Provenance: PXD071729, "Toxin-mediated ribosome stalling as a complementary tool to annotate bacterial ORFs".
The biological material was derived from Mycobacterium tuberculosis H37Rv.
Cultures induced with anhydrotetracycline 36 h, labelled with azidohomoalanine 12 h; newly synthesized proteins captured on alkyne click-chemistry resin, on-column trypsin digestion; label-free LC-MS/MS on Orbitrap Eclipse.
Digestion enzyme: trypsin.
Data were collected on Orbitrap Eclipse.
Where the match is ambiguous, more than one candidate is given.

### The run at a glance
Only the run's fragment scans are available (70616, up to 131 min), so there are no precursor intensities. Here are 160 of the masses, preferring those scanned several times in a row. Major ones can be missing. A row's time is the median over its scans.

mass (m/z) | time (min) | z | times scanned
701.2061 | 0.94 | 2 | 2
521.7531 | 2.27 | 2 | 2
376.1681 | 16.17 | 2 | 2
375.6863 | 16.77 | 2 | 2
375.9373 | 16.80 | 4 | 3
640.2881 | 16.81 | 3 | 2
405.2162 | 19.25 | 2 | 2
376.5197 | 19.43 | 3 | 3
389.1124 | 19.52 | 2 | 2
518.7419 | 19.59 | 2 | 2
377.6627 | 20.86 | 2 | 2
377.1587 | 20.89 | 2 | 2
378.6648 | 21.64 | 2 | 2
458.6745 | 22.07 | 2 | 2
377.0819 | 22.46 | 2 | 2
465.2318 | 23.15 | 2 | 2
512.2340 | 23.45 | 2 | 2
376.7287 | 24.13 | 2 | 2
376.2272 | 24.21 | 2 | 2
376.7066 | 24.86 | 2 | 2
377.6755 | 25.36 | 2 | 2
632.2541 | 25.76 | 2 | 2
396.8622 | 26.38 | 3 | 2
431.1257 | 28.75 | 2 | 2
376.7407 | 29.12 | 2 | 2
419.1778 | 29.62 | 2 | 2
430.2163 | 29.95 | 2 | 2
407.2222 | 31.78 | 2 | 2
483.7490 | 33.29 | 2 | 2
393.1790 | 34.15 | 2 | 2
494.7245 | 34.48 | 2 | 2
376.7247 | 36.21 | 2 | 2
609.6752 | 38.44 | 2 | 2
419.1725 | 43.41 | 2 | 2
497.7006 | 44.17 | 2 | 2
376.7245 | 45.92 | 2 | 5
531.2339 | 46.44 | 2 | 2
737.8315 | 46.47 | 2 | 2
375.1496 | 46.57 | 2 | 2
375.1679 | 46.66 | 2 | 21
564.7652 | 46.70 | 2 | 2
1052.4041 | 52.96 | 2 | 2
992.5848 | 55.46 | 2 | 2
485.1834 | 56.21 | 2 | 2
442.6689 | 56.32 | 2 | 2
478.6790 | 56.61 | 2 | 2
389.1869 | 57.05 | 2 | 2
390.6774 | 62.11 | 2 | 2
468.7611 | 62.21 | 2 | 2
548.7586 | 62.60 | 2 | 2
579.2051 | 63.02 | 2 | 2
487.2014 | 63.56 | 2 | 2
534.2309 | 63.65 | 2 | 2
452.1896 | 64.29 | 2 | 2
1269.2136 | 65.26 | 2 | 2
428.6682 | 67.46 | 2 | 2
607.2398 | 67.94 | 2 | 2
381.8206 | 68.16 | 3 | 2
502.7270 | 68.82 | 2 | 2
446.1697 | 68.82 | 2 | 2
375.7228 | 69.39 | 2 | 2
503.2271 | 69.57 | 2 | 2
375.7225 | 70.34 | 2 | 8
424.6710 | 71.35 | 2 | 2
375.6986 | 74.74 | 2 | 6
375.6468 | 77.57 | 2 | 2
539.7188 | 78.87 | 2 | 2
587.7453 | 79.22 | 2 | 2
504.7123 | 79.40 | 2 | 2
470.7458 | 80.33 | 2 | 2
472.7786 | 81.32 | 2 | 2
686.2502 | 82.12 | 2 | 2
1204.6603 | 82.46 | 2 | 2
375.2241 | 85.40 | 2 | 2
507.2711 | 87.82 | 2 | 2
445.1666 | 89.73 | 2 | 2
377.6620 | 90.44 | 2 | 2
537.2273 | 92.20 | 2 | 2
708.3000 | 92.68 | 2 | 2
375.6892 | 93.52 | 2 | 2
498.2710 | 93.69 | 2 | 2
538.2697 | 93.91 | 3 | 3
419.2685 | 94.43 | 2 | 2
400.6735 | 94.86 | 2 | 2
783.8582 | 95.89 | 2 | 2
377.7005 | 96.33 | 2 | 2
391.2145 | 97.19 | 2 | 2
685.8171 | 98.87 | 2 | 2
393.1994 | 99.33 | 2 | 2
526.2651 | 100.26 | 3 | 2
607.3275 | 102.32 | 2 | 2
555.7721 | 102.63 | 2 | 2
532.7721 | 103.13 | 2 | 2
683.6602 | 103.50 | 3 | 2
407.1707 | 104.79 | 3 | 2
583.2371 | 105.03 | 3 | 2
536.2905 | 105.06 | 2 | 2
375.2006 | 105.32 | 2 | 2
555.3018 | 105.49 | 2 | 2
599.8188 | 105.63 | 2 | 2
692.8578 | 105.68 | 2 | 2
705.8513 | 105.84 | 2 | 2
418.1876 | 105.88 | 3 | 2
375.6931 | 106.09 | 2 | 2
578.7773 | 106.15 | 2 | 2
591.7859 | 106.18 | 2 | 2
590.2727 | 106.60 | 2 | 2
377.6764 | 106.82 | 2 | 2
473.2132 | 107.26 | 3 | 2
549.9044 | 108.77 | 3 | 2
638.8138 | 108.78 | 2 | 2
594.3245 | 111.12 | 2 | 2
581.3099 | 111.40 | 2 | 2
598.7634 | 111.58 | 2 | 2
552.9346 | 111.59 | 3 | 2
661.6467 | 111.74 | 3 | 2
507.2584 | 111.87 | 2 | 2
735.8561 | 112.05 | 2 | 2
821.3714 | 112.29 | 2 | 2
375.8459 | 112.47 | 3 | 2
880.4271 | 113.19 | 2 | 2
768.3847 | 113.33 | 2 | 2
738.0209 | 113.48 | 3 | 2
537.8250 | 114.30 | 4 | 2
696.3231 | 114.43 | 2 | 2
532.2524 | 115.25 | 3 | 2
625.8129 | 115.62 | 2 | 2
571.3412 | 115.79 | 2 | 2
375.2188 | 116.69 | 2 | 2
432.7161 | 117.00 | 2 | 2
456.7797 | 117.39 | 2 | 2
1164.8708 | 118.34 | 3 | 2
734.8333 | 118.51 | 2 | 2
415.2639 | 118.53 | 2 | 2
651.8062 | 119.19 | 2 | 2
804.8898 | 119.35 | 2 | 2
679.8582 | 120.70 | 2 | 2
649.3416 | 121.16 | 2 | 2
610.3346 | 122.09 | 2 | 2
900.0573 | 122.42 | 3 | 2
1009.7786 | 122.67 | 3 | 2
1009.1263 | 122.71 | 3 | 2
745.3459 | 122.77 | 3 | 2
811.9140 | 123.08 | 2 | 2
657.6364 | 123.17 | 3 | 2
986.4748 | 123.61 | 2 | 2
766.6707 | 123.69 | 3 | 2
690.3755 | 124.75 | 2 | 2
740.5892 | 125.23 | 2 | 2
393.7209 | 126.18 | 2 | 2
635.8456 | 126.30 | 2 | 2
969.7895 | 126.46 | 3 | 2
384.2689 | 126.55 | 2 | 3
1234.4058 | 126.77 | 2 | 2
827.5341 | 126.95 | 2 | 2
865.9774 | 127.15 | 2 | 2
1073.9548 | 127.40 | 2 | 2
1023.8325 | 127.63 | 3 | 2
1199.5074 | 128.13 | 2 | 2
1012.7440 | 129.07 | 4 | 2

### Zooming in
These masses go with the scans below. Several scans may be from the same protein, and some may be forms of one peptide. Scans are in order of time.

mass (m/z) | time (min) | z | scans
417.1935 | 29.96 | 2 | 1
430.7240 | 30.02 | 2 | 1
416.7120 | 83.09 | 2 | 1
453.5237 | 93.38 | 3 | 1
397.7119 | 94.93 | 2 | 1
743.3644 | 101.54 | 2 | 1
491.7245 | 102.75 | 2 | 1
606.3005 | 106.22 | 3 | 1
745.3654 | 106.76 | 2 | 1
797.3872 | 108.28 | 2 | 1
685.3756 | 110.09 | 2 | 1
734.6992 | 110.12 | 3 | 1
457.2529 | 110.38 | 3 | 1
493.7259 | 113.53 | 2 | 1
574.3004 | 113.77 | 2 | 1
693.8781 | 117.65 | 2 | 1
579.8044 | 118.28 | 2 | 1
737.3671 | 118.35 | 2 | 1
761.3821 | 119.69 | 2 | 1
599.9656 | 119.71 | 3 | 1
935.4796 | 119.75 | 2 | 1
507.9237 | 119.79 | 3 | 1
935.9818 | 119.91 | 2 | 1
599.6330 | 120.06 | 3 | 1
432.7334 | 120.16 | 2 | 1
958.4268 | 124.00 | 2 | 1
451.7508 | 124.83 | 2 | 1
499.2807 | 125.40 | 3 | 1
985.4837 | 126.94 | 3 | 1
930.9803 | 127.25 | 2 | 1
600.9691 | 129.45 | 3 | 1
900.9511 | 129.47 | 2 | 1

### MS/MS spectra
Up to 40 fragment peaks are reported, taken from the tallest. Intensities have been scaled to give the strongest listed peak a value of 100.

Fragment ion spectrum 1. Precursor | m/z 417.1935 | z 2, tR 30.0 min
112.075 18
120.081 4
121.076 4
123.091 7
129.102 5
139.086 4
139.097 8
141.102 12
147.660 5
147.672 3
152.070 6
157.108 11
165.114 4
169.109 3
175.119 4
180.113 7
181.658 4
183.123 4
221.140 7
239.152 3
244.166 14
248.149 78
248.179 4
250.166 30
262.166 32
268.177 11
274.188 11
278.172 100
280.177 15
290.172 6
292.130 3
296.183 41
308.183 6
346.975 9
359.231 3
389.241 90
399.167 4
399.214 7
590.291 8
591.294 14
Peaks accounted for: none
Top hit: unidentified

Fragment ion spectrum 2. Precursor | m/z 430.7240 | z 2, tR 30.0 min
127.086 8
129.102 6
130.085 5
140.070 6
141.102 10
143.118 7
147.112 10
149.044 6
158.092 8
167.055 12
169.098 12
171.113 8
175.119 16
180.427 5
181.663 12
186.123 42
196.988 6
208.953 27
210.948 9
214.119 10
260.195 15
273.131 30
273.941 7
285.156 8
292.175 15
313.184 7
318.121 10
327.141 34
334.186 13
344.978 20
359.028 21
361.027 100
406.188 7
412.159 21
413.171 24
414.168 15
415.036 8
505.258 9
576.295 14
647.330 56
Peaks accounted for:
- 175.119: y1
- 406.188: y3
- 505.258: y4
- 576.295: y5
- 647.330: y6
- 214.119: b2
- 285.156: b3
- 158.092: y1-17
- 318.121: y2-17
- 186.123: a2
Top hit: NVAAVAC[Carbamidomethyl]R [near certain, 99%]

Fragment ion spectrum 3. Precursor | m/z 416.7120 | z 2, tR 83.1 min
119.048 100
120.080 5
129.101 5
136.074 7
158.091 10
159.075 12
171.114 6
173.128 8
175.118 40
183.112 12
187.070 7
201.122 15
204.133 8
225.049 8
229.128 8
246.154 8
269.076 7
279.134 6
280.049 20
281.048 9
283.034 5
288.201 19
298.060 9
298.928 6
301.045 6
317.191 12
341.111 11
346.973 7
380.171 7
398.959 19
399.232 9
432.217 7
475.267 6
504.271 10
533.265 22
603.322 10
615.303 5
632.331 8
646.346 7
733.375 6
Peaks accounted for:
- 175.118: y1
- 246.154: y2
- 317.191: y3
- 432.217: y4
- 533.265: y5
- 646.346: y6
- 187.070: b2
- 158.091: y1-17
- 229.128: y2-17
- 159.075: a2
Top hit: DALTDAAR [near certain, 99%]

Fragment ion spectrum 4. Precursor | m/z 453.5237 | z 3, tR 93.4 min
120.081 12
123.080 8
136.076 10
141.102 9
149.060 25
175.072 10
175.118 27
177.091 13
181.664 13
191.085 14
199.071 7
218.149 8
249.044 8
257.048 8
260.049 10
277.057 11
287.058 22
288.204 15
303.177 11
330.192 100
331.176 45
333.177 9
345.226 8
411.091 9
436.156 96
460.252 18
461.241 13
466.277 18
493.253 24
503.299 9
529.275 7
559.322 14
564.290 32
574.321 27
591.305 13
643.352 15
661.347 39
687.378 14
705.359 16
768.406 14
Peaks accounted for: none
Top hit: none found

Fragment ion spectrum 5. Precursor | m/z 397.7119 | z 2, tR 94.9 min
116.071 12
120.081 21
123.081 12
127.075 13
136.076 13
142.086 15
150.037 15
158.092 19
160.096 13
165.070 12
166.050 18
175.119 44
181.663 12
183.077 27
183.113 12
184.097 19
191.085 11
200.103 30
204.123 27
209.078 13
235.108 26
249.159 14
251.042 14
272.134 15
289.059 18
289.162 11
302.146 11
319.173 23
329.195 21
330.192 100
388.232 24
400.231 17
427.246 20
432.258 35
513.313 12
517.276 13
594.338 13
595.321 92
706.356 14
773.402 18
Peaks accounted for:
- 175.119: y1
- 319.173: y3
- 432.258: y4
- 595.321: y5
- 200.103: b2
- 158.092: y1-17
- 302.146: y3-17
- 289.162: y5-18(2+)
- 706.356: y6-17
- 183.077: b2-17
- 136.076: Y immonium
Top hit: AQYLSGR [near certain, 98%]

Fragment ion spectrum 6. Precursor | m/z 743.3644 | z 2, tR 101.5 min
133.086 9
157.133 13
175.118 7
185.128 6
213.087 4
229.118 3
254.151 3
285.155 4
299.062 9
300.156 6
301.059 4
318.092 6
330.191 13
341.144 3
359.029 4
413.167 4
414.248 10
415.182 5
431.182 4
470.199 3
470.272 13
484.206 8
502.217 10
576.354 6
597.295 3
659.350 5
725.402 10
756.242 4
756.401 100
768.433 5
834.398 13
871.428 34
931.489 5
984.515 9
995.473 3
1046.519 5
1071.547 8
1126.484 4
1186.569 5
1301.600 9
Peaks accounted for:
- 175.118: y1
- 414.248: y4
- 659.350: y7
- 756.401: y8
- 871.428: y9
- 984.515: y10
- 1071.547: y11
- 1186.569: y12
- 1301.600: y13
- 185.128: b2
- 300.156: b3
- 415.182: b4
- 502.217: b5
- 484.206: b5-18
- 597.295: b6-18
- 157.133: a2
- 213.087: int(DP)
- 229.118: int(LD)
- 318.092: int(DDS)
Top hit: ALDDSIDPSSAPAAR [near certain, 99%]

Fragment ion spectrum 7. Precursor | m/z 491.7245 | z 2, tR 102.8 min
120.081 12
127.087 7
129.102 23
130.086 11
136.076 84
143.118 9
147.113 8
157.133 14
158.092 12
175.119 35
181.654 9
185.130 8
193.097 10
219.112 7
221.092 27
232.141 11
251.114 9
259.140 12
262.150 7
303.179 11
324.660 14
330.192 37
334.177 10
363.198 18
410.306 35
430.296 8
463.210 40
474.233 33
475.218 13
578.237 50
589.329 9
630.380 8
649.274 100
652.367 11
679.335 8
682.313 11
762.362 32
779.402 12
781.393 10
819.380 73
Peaks accounted for:
- 175.119: y1
- 232.141: y2
- 303.179: y3
- 463.210: y4
- 578.237: y5
- 649.274: y6
- 762.362: y7
- 819.380: y8
- 221.092: b2
- 334.177: b3
- 158.092: y1-17
- 193.097: a2
- 157.133: int(LA-28)
- 185.130: int(LA)
- 136.076: Y immonium
Top hit: YGLADC[Carbamidomethyl]AGR [near certain, 99%]

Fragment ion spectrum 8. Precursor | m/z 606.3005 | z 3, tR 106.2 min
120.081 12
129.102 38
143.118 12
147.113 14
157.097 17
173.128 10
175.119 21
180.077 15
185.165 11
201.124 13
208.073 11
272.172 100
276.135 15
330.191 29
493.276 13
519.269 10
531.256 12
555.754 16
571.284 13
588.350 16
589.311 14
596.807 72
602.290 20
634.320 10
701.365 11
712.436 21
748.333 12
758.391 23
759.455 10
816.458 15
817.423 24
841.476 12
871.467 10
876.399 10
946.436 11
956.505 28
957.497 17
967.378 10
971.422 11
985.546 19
Peaks accounted for:
- 175.119: y1
- 272.172: y2
- 531.256: y5
- 602.290: y6
- 701.365: y7
- 758.391: y8
- 871.467: y9
- 157.097: b2
- 946.436: b10
- 129.102: a2
Top hit: GVTAQEAAAM[Oxidation]IGVASGDPR [very likely, 90%]

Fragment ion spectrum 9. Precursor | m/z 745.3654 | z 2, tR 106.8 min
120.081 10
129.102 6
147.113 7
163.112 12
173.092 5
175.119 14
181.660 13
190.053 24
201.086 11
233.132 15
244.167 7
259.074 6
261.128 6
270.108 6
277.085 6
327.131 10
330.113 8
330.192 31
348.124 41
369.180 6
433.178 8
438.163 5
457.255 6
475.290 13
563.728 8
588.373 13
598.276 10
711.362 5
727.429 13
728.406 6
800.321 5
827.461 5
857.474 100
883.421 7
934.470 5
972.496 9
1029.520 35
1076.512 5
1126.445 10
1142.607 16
Peaks accounted for:
- 147.113: y1
- 475.290: y4
- 588.373: y5
- 857.474: y8
- 972.496: y9
- 1029.520: y10
- 1142.607: y11
- 201.086: b2
- 348.124: b3
- 129.102: y1-18
- 330.113: b3-18
- 173.092: a2
- 233.132: int(M[Oxidation]I-28)
- 259.074: int(EM[Oxidation]-18)
- 261.128: int(M[Oxidation]I)
- 270.108: int(GDP)
- 277.085: int(EM[Oxidation])
- 327.131: int(GDPG)
- 433.178: int(M[Oxidation]IGD)
Top hit: AEM[Oxidation]IGDPGDLSQIK [near certain, 99%]

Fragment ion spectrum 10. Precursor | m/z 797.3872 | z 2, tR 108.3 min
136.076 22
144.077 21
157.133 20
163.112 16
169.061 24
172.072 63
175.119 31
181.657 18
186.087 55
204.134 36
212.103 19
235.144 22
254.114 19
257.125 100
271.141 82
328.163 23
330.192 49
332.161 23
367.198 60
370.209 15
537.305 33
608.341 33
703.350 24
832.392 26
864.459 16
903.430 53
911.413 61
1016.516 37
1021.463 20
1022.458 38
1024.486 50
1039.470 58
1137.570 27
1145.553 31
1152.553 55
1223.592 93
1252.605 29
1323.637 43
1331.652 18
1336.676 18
Peaks accounted for:
- 204.134: y2
- 367.198: y3
- 537.305: y5
- 608.341: y6
- 864.459: y8
- 1024.486: y9
- 1137.570: y10
- 1252.605: y11
- 1323.637: y12
- 172.072: b2
- 271.141: b3
- 703.350: y13-17(2+)
- 254.114: b3-17
- 1039.470: b10-18
- 144.077: a2
- 257.125: int(QQ)
- 328.163: int(QQA)
- 370.209: int(QAGI)
- 136.076: Y immonium
Top hit: NGVADLC[Carbamidomethyl]QQAGIYGK [near certain, 99%]
Another precursor seems to contribute: VYSVELAEANASNAR, 2+, precursor 797.40. Ions: y1 175.119, y8 832.392, y9 903.430, y10 1016.516, y11 1145.553, y13 1331.652

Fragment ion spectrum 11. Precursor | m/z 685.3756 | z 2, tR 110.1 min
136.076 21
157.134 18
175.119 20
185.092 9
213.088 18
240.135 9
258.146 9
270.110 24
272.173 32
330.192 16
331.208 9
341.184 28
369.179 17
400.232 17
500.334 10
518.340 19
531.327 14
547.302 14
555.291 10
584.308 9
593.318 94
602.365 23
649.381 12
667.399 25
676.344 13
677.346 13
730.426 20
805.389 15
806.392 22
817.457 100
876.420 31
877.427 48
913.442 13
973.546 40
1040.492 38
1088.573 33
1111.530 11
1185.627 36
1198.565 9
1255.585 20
Peaks accounted for:
- 175.119: y1
- 331.208: y3
- 531.327: y5
- 602.365: y6
- 730.426: y7
- 817.457: y8
- 973.546: y10
- 1088.573: y11
- 1185.627: y12
- 593.318: y12(2+)
- 584.308: y12-18(2+)
- 157.134: a2
- 185.092: int(PD-28)
- 213.088: int(PD)
- 270.110: int(PDG)
- 369.179: int(PDGV)
Top hit: ALPDGVSQATVGVR [near certain, 99%]
Another precursor seems to contribute: IGSAYAEEFPQR, 2+, precursor 684.33. Ions: b3 258.146, y3 400.232, y4 547.302, y5 676.344, y6 805.389, y7 876.420

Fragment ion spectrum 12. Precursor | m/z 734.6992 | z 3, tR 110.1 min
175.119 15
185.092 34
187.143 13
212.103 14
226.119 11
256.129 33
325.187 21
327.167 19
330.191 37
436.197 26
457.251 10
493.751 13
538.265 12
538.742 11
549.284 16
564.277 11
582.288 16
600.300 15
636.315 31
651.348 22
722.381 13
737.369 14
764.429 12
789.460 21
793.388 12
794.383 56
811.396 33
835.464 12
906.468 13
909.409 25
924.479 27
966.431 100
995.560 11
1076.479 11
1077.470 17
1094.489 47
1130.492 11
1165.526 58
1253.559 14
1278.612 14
Peaks accounted for:
- 175.119: y1
- 436.197: y3
- 549.284: y4
- 636.315: y5
- 794.383: y7
- 909.409: y8
- 966.431: y9
- 1094.489: y10
- 1165.526: y11
- 1278.612: y12
- 600.300: b7
- 811.396: b9
- 924.479: b10
- 1076.479: y10-18
- 1077.470: y10-17
- 538.742: y10-18(2+)
- 185.092: b2-18
- 256.129: b3-18
- 582.288: b7-18
- 793.388: b9-18
- 906.468: b10-18
- 212.103: int(PN)
- 325.187: int(PNI)
- 327.167: int(APSA)
- 538.265: int(PSAAPN)
Top hit: TTAPSAAPNILAQGDGTSITC[Carbamidomethyl]R [near certain, 99%]

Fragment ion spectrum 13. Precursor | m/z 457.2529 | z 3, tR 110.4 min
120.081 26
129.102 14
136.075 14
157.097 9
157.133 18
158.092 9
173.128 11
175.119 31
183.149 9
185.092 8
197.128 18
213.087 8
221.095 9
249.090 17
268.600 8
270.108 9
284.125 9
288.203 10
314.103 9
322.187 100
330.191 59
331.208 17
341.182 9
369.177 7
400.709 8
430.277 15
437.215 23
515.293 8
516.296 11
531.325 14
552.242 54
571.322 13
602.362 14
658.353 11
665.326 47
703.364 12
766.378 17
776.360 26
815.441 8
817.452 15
Same neutral mass as scan 11, at another charge and at about the same time. Shared peaks include scan 11's y1, y3, y5, y6 and y8.
Peaks accounted for:
- 175.119: y1
- 331.208: y3
- 430.277: y4
- 531.325: y5
- 602.362: y6
- 817.452: y8
- 158.092: y1-17
- 157.133: a2
Top hit: ALPDGVSQATVGVR [very likely, 90%]

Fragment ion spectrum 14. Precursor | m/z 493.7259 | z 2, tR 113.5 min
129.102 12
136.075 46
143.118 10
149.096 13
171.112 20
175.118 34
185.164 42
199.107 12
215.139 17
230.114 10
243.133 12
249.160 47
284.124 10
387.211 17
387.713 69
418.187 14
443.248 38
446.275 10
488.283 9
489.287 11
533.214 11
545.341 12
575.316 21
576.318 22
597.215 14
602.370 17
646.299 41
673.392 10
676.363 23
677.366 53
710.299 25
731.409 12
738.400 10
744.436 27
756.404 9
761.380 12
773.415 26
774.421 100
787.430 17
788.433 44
Peaks accounted for:
- 175.118: y1
- 597.215: y4
- 710.299: y5
- 418.187: y3-64
- 533.214: y4-64
- 646.299: y5-64
- 249.160: a2
- 136.075: Y immonium
Top hit: LYLDC[Carbamidomethyl]M[Oxidation]R [near certain, 98%]

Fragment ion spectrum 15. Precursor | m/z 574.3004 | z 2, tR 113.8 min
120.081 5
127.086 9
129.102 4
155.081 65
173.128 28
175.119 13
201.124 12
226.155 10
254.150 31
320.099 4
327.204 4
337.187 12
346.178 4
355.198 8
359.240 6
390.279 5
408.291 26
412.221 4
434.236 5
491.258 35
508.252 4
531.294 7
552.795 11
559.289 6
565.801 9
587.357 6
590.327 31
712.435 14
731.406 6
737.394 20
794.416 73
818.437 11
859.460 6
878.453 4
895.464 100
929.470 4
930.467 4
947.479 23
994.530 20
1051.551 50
Peaks accounted for:
- 175.119: y1
- 359.240: y3
- 587.357: y5
- 731.406: y7
- 818.437: y8
- 947.479: y9
- 201.124: b2
- 929.470: y9-18
- 173.128: a2
- 930.467: y9-18 isotope
Top hit: TVESGSLDALR [near certain, 99%]

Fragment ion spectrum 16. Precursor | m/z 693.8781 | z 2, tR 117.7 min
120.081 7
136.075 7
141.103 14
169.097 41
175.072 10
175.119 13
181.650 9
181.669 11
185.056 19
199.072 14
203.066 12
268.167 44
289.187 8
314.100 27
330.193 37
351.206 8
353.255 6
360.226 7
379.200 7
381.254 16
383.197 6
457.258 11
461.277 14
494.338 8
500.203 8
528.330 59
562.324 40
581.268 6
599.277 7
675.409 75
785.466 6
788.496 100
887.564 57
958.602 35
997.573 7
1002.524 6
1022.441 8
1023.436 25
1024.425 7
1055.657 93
Peaks accounted for:
- 289.187: y3
- 360.226: y4
- 461.277: y5
- 562.324: y6
- 675.409: y7
- 788.496: y8
- 887.564: y9
- 958.602: y10
- 1055.657: y11
- 528.330: y11(2+)
- 203.066: b2
- 500.203: b5
- 599.277: b6
- 185.056: b2-18
- 314.100: b3-18
- 581.268: b6-18
- 175.072: a2
- 141.103: int(PA-28)
- 169.097: int(PA)
- 268.167: int(PAV)
- 381.254: int(PAVI)
- 494.338: int(PAVIL)
Top hit: DSEPAVILTTAAAK [near certain, 99%]

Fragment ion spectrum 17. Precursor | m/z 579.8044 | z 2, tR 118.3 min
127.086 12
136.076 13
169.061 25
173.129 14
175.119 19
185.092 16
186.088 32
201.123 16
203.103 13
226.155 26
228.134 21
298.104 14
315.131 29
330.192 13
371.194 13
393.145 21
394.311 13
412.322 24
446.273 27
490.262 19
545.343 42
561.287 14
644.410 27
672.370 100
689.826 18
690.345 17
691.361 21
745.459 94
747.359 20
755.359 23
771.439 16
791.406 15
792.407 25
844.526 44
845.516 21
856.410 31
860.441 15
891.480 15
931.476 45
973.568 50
Peaks accounted for:
- 561.287: y5
- 747.359: y7
- 860.441: y8
- 931.476: y9
- 228.134: b2
Top hit: VQALADALDDK [very likely, 90%]
Another precursor seems to contribute: GQEVTVVGTLR, 2+, precursor 579.83. Ions: y1 175.119, b2 186.088, b3 315.131, y4 446.273, y5 545.343, y6 644.410, y7 745.459, y8 844.526, y9 973.568

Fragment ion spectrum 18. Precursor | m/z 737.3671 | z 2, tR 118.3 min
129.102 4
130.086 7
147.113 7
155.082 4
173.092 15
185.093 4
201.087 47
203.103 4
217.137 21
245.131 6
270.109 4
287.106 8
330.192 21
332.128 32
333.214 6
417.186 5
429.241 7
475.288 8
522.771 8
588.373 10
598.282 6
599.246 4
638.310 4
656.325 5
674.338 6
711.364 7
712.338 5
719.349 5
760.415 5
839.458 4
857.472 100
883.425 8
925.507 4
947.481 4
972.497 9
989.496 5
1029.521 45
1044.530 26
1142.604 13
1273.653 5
Against scan 9, this peptide measures about 16.00 Da lighter. The peaks in common include that scan's b2, y1, y4, y5, y8, y9, y10 and y11. Shifted by that mass: that scan's b3 to 332.128.
Peaks accounted for:
- 147.113: y1
- 475.288: y4
- 588.373: y5
- 760.415: y7
- 857.472: y8
- 429.241: y8(2+)
- 972.497: y9
- 1029.521: y10
- 1142.604: y11
- 1273.653: y12
- 201.087: b2
- 332.128: b3
- 129.102: y1-18
- 130.086: y1-17
- 839.458: y8-18
- 599.246: b6-18
- 173.092: a2
- 155.082: int(PG)
- 217.137: int(MI-28)
- 245.131: int(MI)
- 270.109: int(GDP)
- 598.282: int(PGDLSQ)
Top hit: AEMIGDPGDLSQIK [near certain, 99%]

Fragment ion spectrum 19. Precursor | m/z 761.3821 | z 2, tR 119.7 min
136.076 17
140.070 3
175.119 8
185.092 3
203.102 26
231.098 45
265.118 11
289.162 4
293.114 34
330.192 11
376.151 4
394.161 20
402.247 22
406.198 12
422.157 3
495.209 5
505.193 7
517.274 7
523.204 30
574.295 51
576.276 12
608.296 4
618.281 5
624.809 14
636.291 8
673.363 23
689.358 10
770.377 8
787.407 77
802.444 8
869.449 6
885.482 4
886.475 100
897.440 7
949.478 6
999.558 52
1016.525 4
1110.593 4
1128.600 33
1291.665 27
Peaks accounted for:
- 175.119: y1
- 289.162: y2
- 402.247: y3
- 517.274: y4
- 574.295: y5
- 673.363: y6
- 787.407: y7
- 886.475: y8
- 999.558: y9
- 1128.600: y10
- 1291.665: y11
- 231.098: b2
- 394.161: b3
- 523.204: b4
- 636.291: b5
- 770.377: y7-17
- 869.449: y8-17
- 1110.593: y10-18
- 376.151: b3-18
- 505.193: b4-18
- 618.281: b5-18
- 203.102: a2
- 495.209: a4
- 608.296: a5
- 265.118: int(EY-28)
- 293.114: int(EY)
- 406.198: int(YEI)
- 422.157: int(EYE)
- 136.076: Y immonium
Top hit: TEYEIVNVGDINR [near certain, 99%]
Another precursor seems to contribute: SGEPAMM[Oxidation]LIGGDATR, 2+, precursor 761.36. Ions: y6 576.276, y7 689.358, y8 802.444, y9 949.478

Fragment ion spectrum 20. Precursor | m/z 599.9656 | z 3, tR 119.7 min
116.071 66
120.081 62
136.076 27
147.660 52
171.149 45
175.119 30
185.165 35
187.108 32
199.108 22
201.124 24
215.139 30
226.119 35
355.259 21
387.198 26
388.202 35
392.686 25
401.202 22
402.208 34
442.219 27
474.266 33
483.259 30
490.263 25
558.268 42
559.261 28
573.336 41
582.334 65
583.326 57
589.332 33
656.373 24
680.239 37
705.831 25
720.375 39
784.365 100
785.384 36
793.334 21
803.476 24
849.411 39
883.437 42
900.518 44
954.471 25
Peaks accounted for:
- 116.071: y1
- 558.268: b5
- 784.365: b7
- 392.686: b7(2+)
- 883.437: b8
- 442.219: b8(2+)
- 954.471: b9
- 705.831: b13(2+)
- 199.108: y2-18
- 136.076: Y immonium
Top hit: HYSLGPEVAAEQQVATP as its M+1 isotope [very likely, 90%]

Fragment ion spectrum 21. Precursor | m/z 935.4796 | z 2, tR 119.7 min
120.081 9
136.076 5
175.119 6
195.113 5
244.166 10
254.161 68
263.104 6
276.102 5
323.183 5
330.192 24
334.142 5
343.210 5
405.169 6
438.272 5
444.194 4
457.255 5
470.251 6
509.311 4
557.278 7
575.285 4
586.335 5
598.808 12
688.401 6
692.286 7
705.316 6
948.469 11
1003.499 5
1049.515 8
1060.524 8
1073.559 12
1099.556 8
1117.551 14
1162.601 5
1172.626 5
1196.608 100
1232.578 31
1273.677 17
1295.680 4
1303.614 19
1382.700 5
Peaks accounted for:
- 175.119: y1
- 343.210: y3
- 586.335: y6
- 1099.556: y10
- 1196.608: y11
- 598.808: y11(2+)
- 1295.680: y12
- 1382.700: y13
- 575.285: b6
- 470.251: b5-18
- 557.278: b6-18
- 276.102: int(GAM[Oxidation])
- 334.142: int(M[Oxidation]SV)
Top hit: LVGAM[Oxidation]SVPPTWEGSVPAR [very likely, 90%]
Another precursor seems to contribute: AAFDYADGGAEDELSIAR, 2+, precursor 935.93. Ions: y6 688.401, y10 1060.524, y11 1117.551, y12 1232.578, y13 1303.614

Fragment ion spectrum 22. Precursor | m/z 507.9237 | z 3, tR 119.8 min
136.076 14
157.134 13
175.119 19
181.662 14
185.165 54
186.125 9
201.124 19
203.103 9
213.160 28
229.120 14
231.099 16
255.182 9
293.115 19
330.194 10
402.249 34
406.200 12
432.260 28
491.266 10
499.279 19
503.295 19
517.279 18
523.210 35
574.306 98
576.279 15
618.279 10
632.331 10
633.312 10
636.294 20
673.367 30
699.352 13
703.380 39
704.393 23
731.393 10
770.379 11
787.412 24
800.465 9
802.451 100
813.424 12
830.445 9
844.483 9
The same neutral mass as scan 19, in a different charge state and at about the same time. Shared peaks include scan 19's b4, b5, y1, y3, y4, y5, y6 and y7.
Peaks accounted for:
- 175.119: y1
- 402.249: y3
- 517.279: y4
- 574.306: y5
- 673.367: y6
- 787.412: y7
- 231.099: b2
- 523.210: b4
- 636.294: b5
- 770.379: y7-17
- 618.279: b5-18
- 203.103: a2
- 406.200: int(YEI)
- 136.076: Y immonium
Top hit: TEYEIVNVGDINR [near certain, 99%]
Another precursor seems to contribute: VIVEAAISGR, 2+, precursor 507.80. Ions: b2 213.160, y4 432.260, y5 503.295, y7 703.380, y8 802.451

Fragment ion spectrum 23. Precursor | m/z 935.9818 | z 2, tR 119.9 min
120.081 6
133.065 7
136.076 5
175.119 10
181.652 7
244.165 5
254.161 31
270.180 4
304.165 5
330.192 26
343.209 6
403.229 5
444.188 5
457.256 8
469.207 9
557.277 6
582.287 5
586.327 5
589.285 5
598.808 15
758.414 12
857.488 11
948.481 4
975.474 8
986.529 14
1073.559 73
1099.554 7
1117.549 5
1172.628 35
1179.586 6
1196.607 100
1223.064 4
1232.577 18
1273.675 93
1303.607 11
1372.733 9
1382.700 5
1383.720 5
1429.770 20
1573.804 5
Peaks accounted for:
- 175.119: y1
- 343.209: y3
- 586.327: y6
- 1099.554: y10
- 1196.607: y11
- 598.808: y11(2+)
- 1382.700: y13
- 270.180: b3
- 1179.586: y11-17
- 557.277: b6-18
Top hit: LVGAM[Oxidation]SVPPTWEGSVPAR as its M+1 isotope [very likely, 90%]

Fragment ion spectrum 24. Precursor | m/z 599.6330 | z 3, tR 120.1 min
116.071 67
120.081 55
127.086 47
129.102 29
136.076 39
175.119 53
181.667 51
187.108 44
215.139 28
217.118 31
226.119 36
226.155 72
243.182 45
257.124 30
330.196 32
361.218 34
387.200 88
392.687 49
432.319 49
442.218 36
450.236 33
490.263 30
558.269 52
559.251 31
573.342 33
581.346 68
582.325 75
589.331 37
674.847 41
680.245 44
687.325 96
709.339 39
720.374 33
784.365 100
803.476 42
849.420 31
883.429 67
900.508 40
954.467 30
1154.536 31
Peaks accounted for:
- 116.071: y1
- 217.118: y2
- 558.269: b5
- 784.365: b7
- 392.687: b7(2+)
- 883.429: b8
- 442.218: b8(2+)
- 954.467: b9
- 1154.536: b11
- 136.076: Y immonium
Top hit: HYSLGPEVAAEQQVATP [very likely, 90%]

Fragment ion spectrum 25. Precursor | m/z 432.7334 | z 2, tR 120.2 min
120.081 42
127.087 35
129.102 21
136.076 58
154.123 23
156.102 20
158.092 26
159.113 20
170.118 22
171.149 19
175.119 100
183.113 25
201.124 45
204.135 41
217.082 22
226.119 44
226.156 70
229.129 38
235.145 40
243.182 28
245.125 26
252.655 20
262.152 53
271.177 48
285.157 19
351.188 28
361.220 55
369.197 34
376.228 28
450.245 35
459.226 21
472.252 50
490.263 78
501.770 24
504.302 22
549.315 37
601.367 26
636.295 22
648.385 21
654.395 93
Peaks accounted for:
- 175.119: y1
- 450.245: y4
- 549.315: y5
- 648.385: y6
- 217.082: b2
- 158.092: y1-17
- 120.081: F immonium
Top hit: TDVVAFGR [near certain, 99%]

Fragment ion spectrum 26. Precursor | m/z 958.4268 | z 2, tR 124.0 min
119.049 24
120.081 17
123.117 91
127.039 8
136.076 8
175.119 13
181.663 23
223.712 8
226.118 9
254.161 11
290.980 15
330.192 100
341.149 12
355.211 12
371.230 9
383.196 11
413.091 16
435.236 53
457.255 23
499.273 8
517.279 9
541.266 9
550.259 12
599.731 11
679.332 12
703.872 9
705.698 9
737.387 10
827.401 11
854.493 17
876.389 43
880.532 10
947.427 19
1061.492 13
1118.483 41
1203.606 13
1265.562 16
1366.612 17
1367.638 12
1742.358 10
Peaks accounted for:
- 175.119: y1
- 435.236: y3
- 876.389: y7
- 947.427: y8
- 1118.483: y10
- 1265.562: y11
- 550.259: b5
- 1366.612: b13
- 120.081: F immonium
- 136.076: Y immonium
Top hit: ISSDFTFGNAPNDDPYR [near certain, 99%]

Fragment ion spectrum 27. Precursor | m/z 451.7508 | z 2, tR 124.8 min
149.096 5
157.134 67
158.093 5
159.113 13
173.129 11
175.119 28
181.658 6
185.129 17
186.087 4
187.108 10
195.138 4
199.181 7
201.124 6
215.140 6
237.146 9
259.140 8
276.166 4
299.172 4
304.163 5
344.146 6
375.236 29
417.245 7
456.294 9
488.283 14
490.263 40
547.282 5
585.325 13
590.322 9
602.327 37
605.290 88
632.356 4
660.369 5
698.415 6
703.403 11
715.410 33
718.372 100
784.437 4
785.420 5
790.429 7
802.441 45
Peaks accounted for:
- 175.119: y1
- 276.166: y2
- 375.236: y3
- 490.263: y4
- 605.290: y5
- 718.372: y6
- 185.129: b2
- 158.093: y1-17
- 259.140: y2-17
- 157.134: a2
- 173.129: int(VT-28)
- 201.124: int(VT)
- 344.146: int(IDD)
Top hit: ALIDDVTR [near certain, 99%]
Another precursor seems to contribute: VSLNALER, 2+, precursor 451.26. Ions: b2 187.108, y2 304.163, y3 417.245, y4 488.283, y5 602.327, y6 715.410, y7 802.441

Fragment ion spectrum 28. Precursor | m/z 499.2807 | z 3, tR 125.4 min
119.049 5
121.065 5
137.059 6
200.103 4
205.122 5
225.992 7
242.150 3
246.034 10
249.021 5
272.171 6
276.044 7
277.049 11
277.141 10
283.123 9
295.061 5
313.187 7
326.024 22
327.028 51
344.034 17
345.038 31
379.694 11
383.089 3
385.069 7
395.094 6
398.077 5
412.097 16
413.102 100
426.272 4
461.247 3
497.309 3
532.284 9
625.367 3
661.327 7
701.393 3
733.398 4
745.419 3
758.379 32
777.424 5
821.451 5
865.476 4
Peaks accounted for:
- 461.247: y4
- 532.284: y5
- 661.327: y6
- 758.379: y7
- 379.694: y7(2+)
- 200.103: b3
- 313.187: b4
- 426.272: b5
- 625.367: b7
Top hit: GAALIQAIPEATQGR [near certain, 99%]

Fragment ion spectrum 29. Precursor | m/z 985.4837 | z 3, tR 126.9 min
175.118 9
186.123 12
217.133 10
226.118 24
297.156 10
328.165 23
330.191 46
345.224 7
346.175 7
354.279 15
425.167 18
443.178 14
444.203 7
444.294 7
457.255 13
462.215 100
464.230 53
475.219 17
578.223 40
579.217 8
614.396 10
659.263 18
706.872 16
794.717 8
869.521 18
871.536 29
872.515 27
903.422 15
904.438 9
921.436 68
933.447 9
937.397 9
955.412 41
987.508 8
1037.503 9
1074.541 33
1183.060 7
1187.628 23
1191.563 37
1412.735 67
Peaks accounted for:
- 175.118: y1
- 345.224: y3
- 444.294: y4
- 614.396: y6
- 987.508: y9
- 1074.541: y10
- 1187.628: y11
- 1412.735: y13
- 706.872: y13(2+)
- 659.263: b7
- 955.412: b10
- 937.397: b10-18
- 297.156: int(PAQ)
- 328.165: int(PFT-18)
- 346.175: int(PFT)
- 475.219: int(PFTE)
Top hit: DPNSSASPAQPFTEIPQLSDEEGLVVAR [very likely, 90%]

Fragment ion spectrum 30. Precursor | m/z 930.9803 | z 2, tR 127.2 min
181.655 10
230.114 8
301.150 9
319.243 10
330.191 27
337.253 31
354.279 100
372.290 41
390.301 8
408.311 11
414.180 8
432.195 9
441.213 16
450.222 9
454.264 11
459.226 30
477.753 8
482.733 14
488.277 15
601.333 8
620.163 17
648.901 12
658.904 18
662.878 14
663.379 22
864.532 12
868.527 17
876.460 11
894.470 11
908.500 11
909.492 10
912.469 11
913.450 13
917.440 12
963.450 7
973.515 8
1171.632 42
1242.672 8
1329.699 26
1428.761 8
Peaks accounted for:
- 973.515: y9
- 1171.632: y11
- 1242.672: y12
- 1329.699: y13
- 1428.761: y14
- 230.114: b3
- 301.150: b4
- 432.195: b5
- 414.180: b5-18
Top hit: SAAAMVSAPTEVVEITGAR as its M+1 isotope [very likely, 90%]

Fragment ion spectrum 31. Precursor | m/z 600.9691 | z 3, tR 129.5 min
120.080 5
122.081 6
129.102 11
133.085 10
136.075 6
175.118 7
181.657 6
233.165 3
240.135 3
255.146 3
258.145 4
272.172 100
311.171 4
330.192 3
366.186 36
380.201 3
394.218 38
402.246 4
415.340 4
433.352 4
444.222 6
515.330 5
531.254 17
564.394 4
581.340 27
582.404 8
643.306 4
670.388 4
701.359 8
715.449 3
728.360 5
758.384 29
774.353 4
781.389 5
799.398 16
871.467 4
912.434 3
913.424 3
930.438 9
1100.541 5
Relative to scan 8, the neutral mass is about 15.99 Da lighter. Shared peaks include that scan's y1, y2, y5, y7, y8 and y9. Moved by the same mass: scan 8's b10 to 930.438.
Peaks accounted for:
- 175.118: y1
- 272.172: y2
- 444.222: y4
- 531.254: y5
- 701.359: y7
- 758.384: y8
- 871.467: y9
- 258.145: b3
- 728.360: b8
- 799.398: b9
- 930.438: b10
- 1100.541: b12
- 255.146: y2-17
- 240.135: b3-18
- 311.171: b4-18
- 781.389: b9-18
- 912.434: b10-18
- 129.102: a2
Top hit: GVTAQEAAAMIGVASGDPR [near certain, 99%]

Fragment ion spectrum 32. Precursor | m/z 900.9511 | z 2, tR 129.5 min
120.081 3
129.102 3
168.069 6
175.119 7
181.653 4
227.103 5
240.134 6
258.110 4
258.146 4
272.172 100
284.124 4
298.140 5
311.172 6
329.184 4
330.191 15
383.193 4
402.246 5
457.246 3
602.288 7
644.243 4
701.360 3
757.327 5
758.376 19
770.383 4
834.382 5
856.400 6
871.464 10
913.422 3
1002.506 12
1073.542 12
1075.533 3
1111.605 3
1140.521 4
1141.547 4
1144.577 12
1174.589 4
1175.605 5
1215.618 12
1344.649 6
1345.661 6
Same neutral mass as scan 31, at another charge and at about the same time. Recurring here: scan 31's b3, y1, y2, y7, y8 and y9.
Peaks accounted for:
- 175.119: y1
- 272.172: y2
- 602.288: y6
- 701.360: y7
- 758.376: y8
- 871.464: y9
- 1002.506: y10
- 1073.542: y11
- 1144.577: y12
- 1215.618: y13
- 1344.649: y14
- 258.146: b3
- 329.184: b4
- 457.246: b5
- 240.134: b3-18
- 311.172: b4-18
- 913.422: b10-17
- 129.102: a2
- 258.110: int(QE)
- 1345.661: y14 isotope
Top hit: GVTAQEAAAMIGVASGDPR [near certain, 99%]

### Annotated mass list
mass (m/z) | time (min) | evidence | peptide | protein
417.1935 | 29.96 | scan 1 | unlabelled | -
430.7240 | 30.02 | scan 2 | NVAAVAC[Carbamidomethyl]R | eccE5
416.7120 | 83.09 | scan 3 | DALTDAAR | Rv2298 (or a close relative)
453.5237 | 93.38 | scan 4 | unlabelled | -
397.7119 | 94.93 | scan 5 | AQYLSGR | fadD31
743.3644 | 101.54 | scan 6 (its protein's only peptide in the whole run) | ALDDSIDPSSAPAAR | Uncharacterized protein (O06270) (rests on one peptide)
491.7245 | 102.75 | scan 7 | YGLADC[Carbamidomethyl]AGR | pcp
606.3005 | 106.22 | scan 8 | GVTAQEAAAM[Oxidation]IGVASGDPR | recA
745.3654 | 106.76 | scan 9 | AEM[Oxidation]IGDPGDLSQIK | Rv1218c
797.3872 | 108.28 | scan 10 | NGVADLC[Carbamidomethyl]QQAGIYGK | recA
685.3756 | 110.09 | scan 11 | ALPDGVSQATVGVR | metZ
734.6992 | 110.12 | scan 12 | TTAPSAAPNILAQGDGTSITC[Carbamidomethyl]R | mmpS5
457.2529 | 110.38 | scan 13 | ALPDGVSQATVGVR | metZ
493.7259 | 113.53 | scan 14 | LYLDC[Carbamidomethyl]M[Oxidation]R | ephF
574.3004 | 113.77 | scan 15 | TVESGSLDALR | Rv1218c
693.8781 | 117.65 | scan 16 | DSEPAVILTTAAAK | fadD31
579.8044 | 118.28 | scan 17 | VQALADALDDK | recA
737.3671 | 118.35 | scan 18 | AEMIGDPGDLSQIK | Rv1218c
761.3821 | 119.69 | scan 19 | TEYEIVNVGDINR | rplO
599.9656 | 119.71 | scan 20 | HYSLGPEVAAEQQVATP as its M+1 isotope | Rv1218c
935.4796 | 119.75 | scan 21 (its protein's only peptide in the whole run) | LVGAM[Oxidation]SVPPTWEGSVPAR | PPE38 (rests on one peptide)
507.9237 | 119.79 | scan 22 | TEYEIVNVGDINR | rplO
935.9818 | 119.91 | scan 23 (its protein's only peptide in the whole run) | LVGAM[Oxidation]SVPPTWEGSVPAR as its M+1 isotope | PPE38 (rests on one peptide)
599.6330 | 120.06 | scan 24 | HYSLGPEVAAEQQVATP | Rv1218c
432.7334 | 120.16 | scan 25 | TDVVAFGR | Rv3031
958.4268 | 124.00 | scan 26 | ISSDFTFGNAPNDDPYR | Conserved protein (O69699)
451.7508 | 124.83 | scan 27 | ALIDDVTR | recA
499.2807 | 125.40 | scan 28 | GAALIQAIPEATQGR | recA
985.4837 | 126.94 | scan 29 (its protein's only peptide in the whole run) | DPNSSASPAQPFTEIPQLSDEEGLVVAR | Rv2613c (rests on one peptide)
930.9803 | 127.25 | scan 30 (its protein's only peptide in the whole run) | SAAAMVSAPTEVVEITGAR as its M+1 isotope | KANL3/Tex30 alpha/beta hydrolase-like domain-containing protein (P96267) (rests on one peptide)
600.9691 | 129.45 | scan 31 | GVTAQEAAAMIGVASGDPR | recA
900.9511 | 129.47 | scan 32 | GVTAQEAAAMIGVASGDPR | recA

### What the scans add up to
- Scans 5 and 16: 2 peptides of Acyl-AMP synthetase (fadD31, I6Y7V6). These scans cover residues 140-153 and 610-616 of its 620 residues.
- Scans 8, 10, 17, 27, 28, 31 and 32: 5 peptides of Protein RecA (recA, P9WHJ3). These scans cover residues 393-400, 427-441, 561-575, 600-618 and 635-645 of its 790 residues.
- Scans 9, 15, 18, 20 and 24: 3 peptides of Multidrug efflux system ATP-binding protein Rv1218c (Rv1218c, O86311). These scans cover residues 213-223, 232-245 and 295-311 of its 311 residues.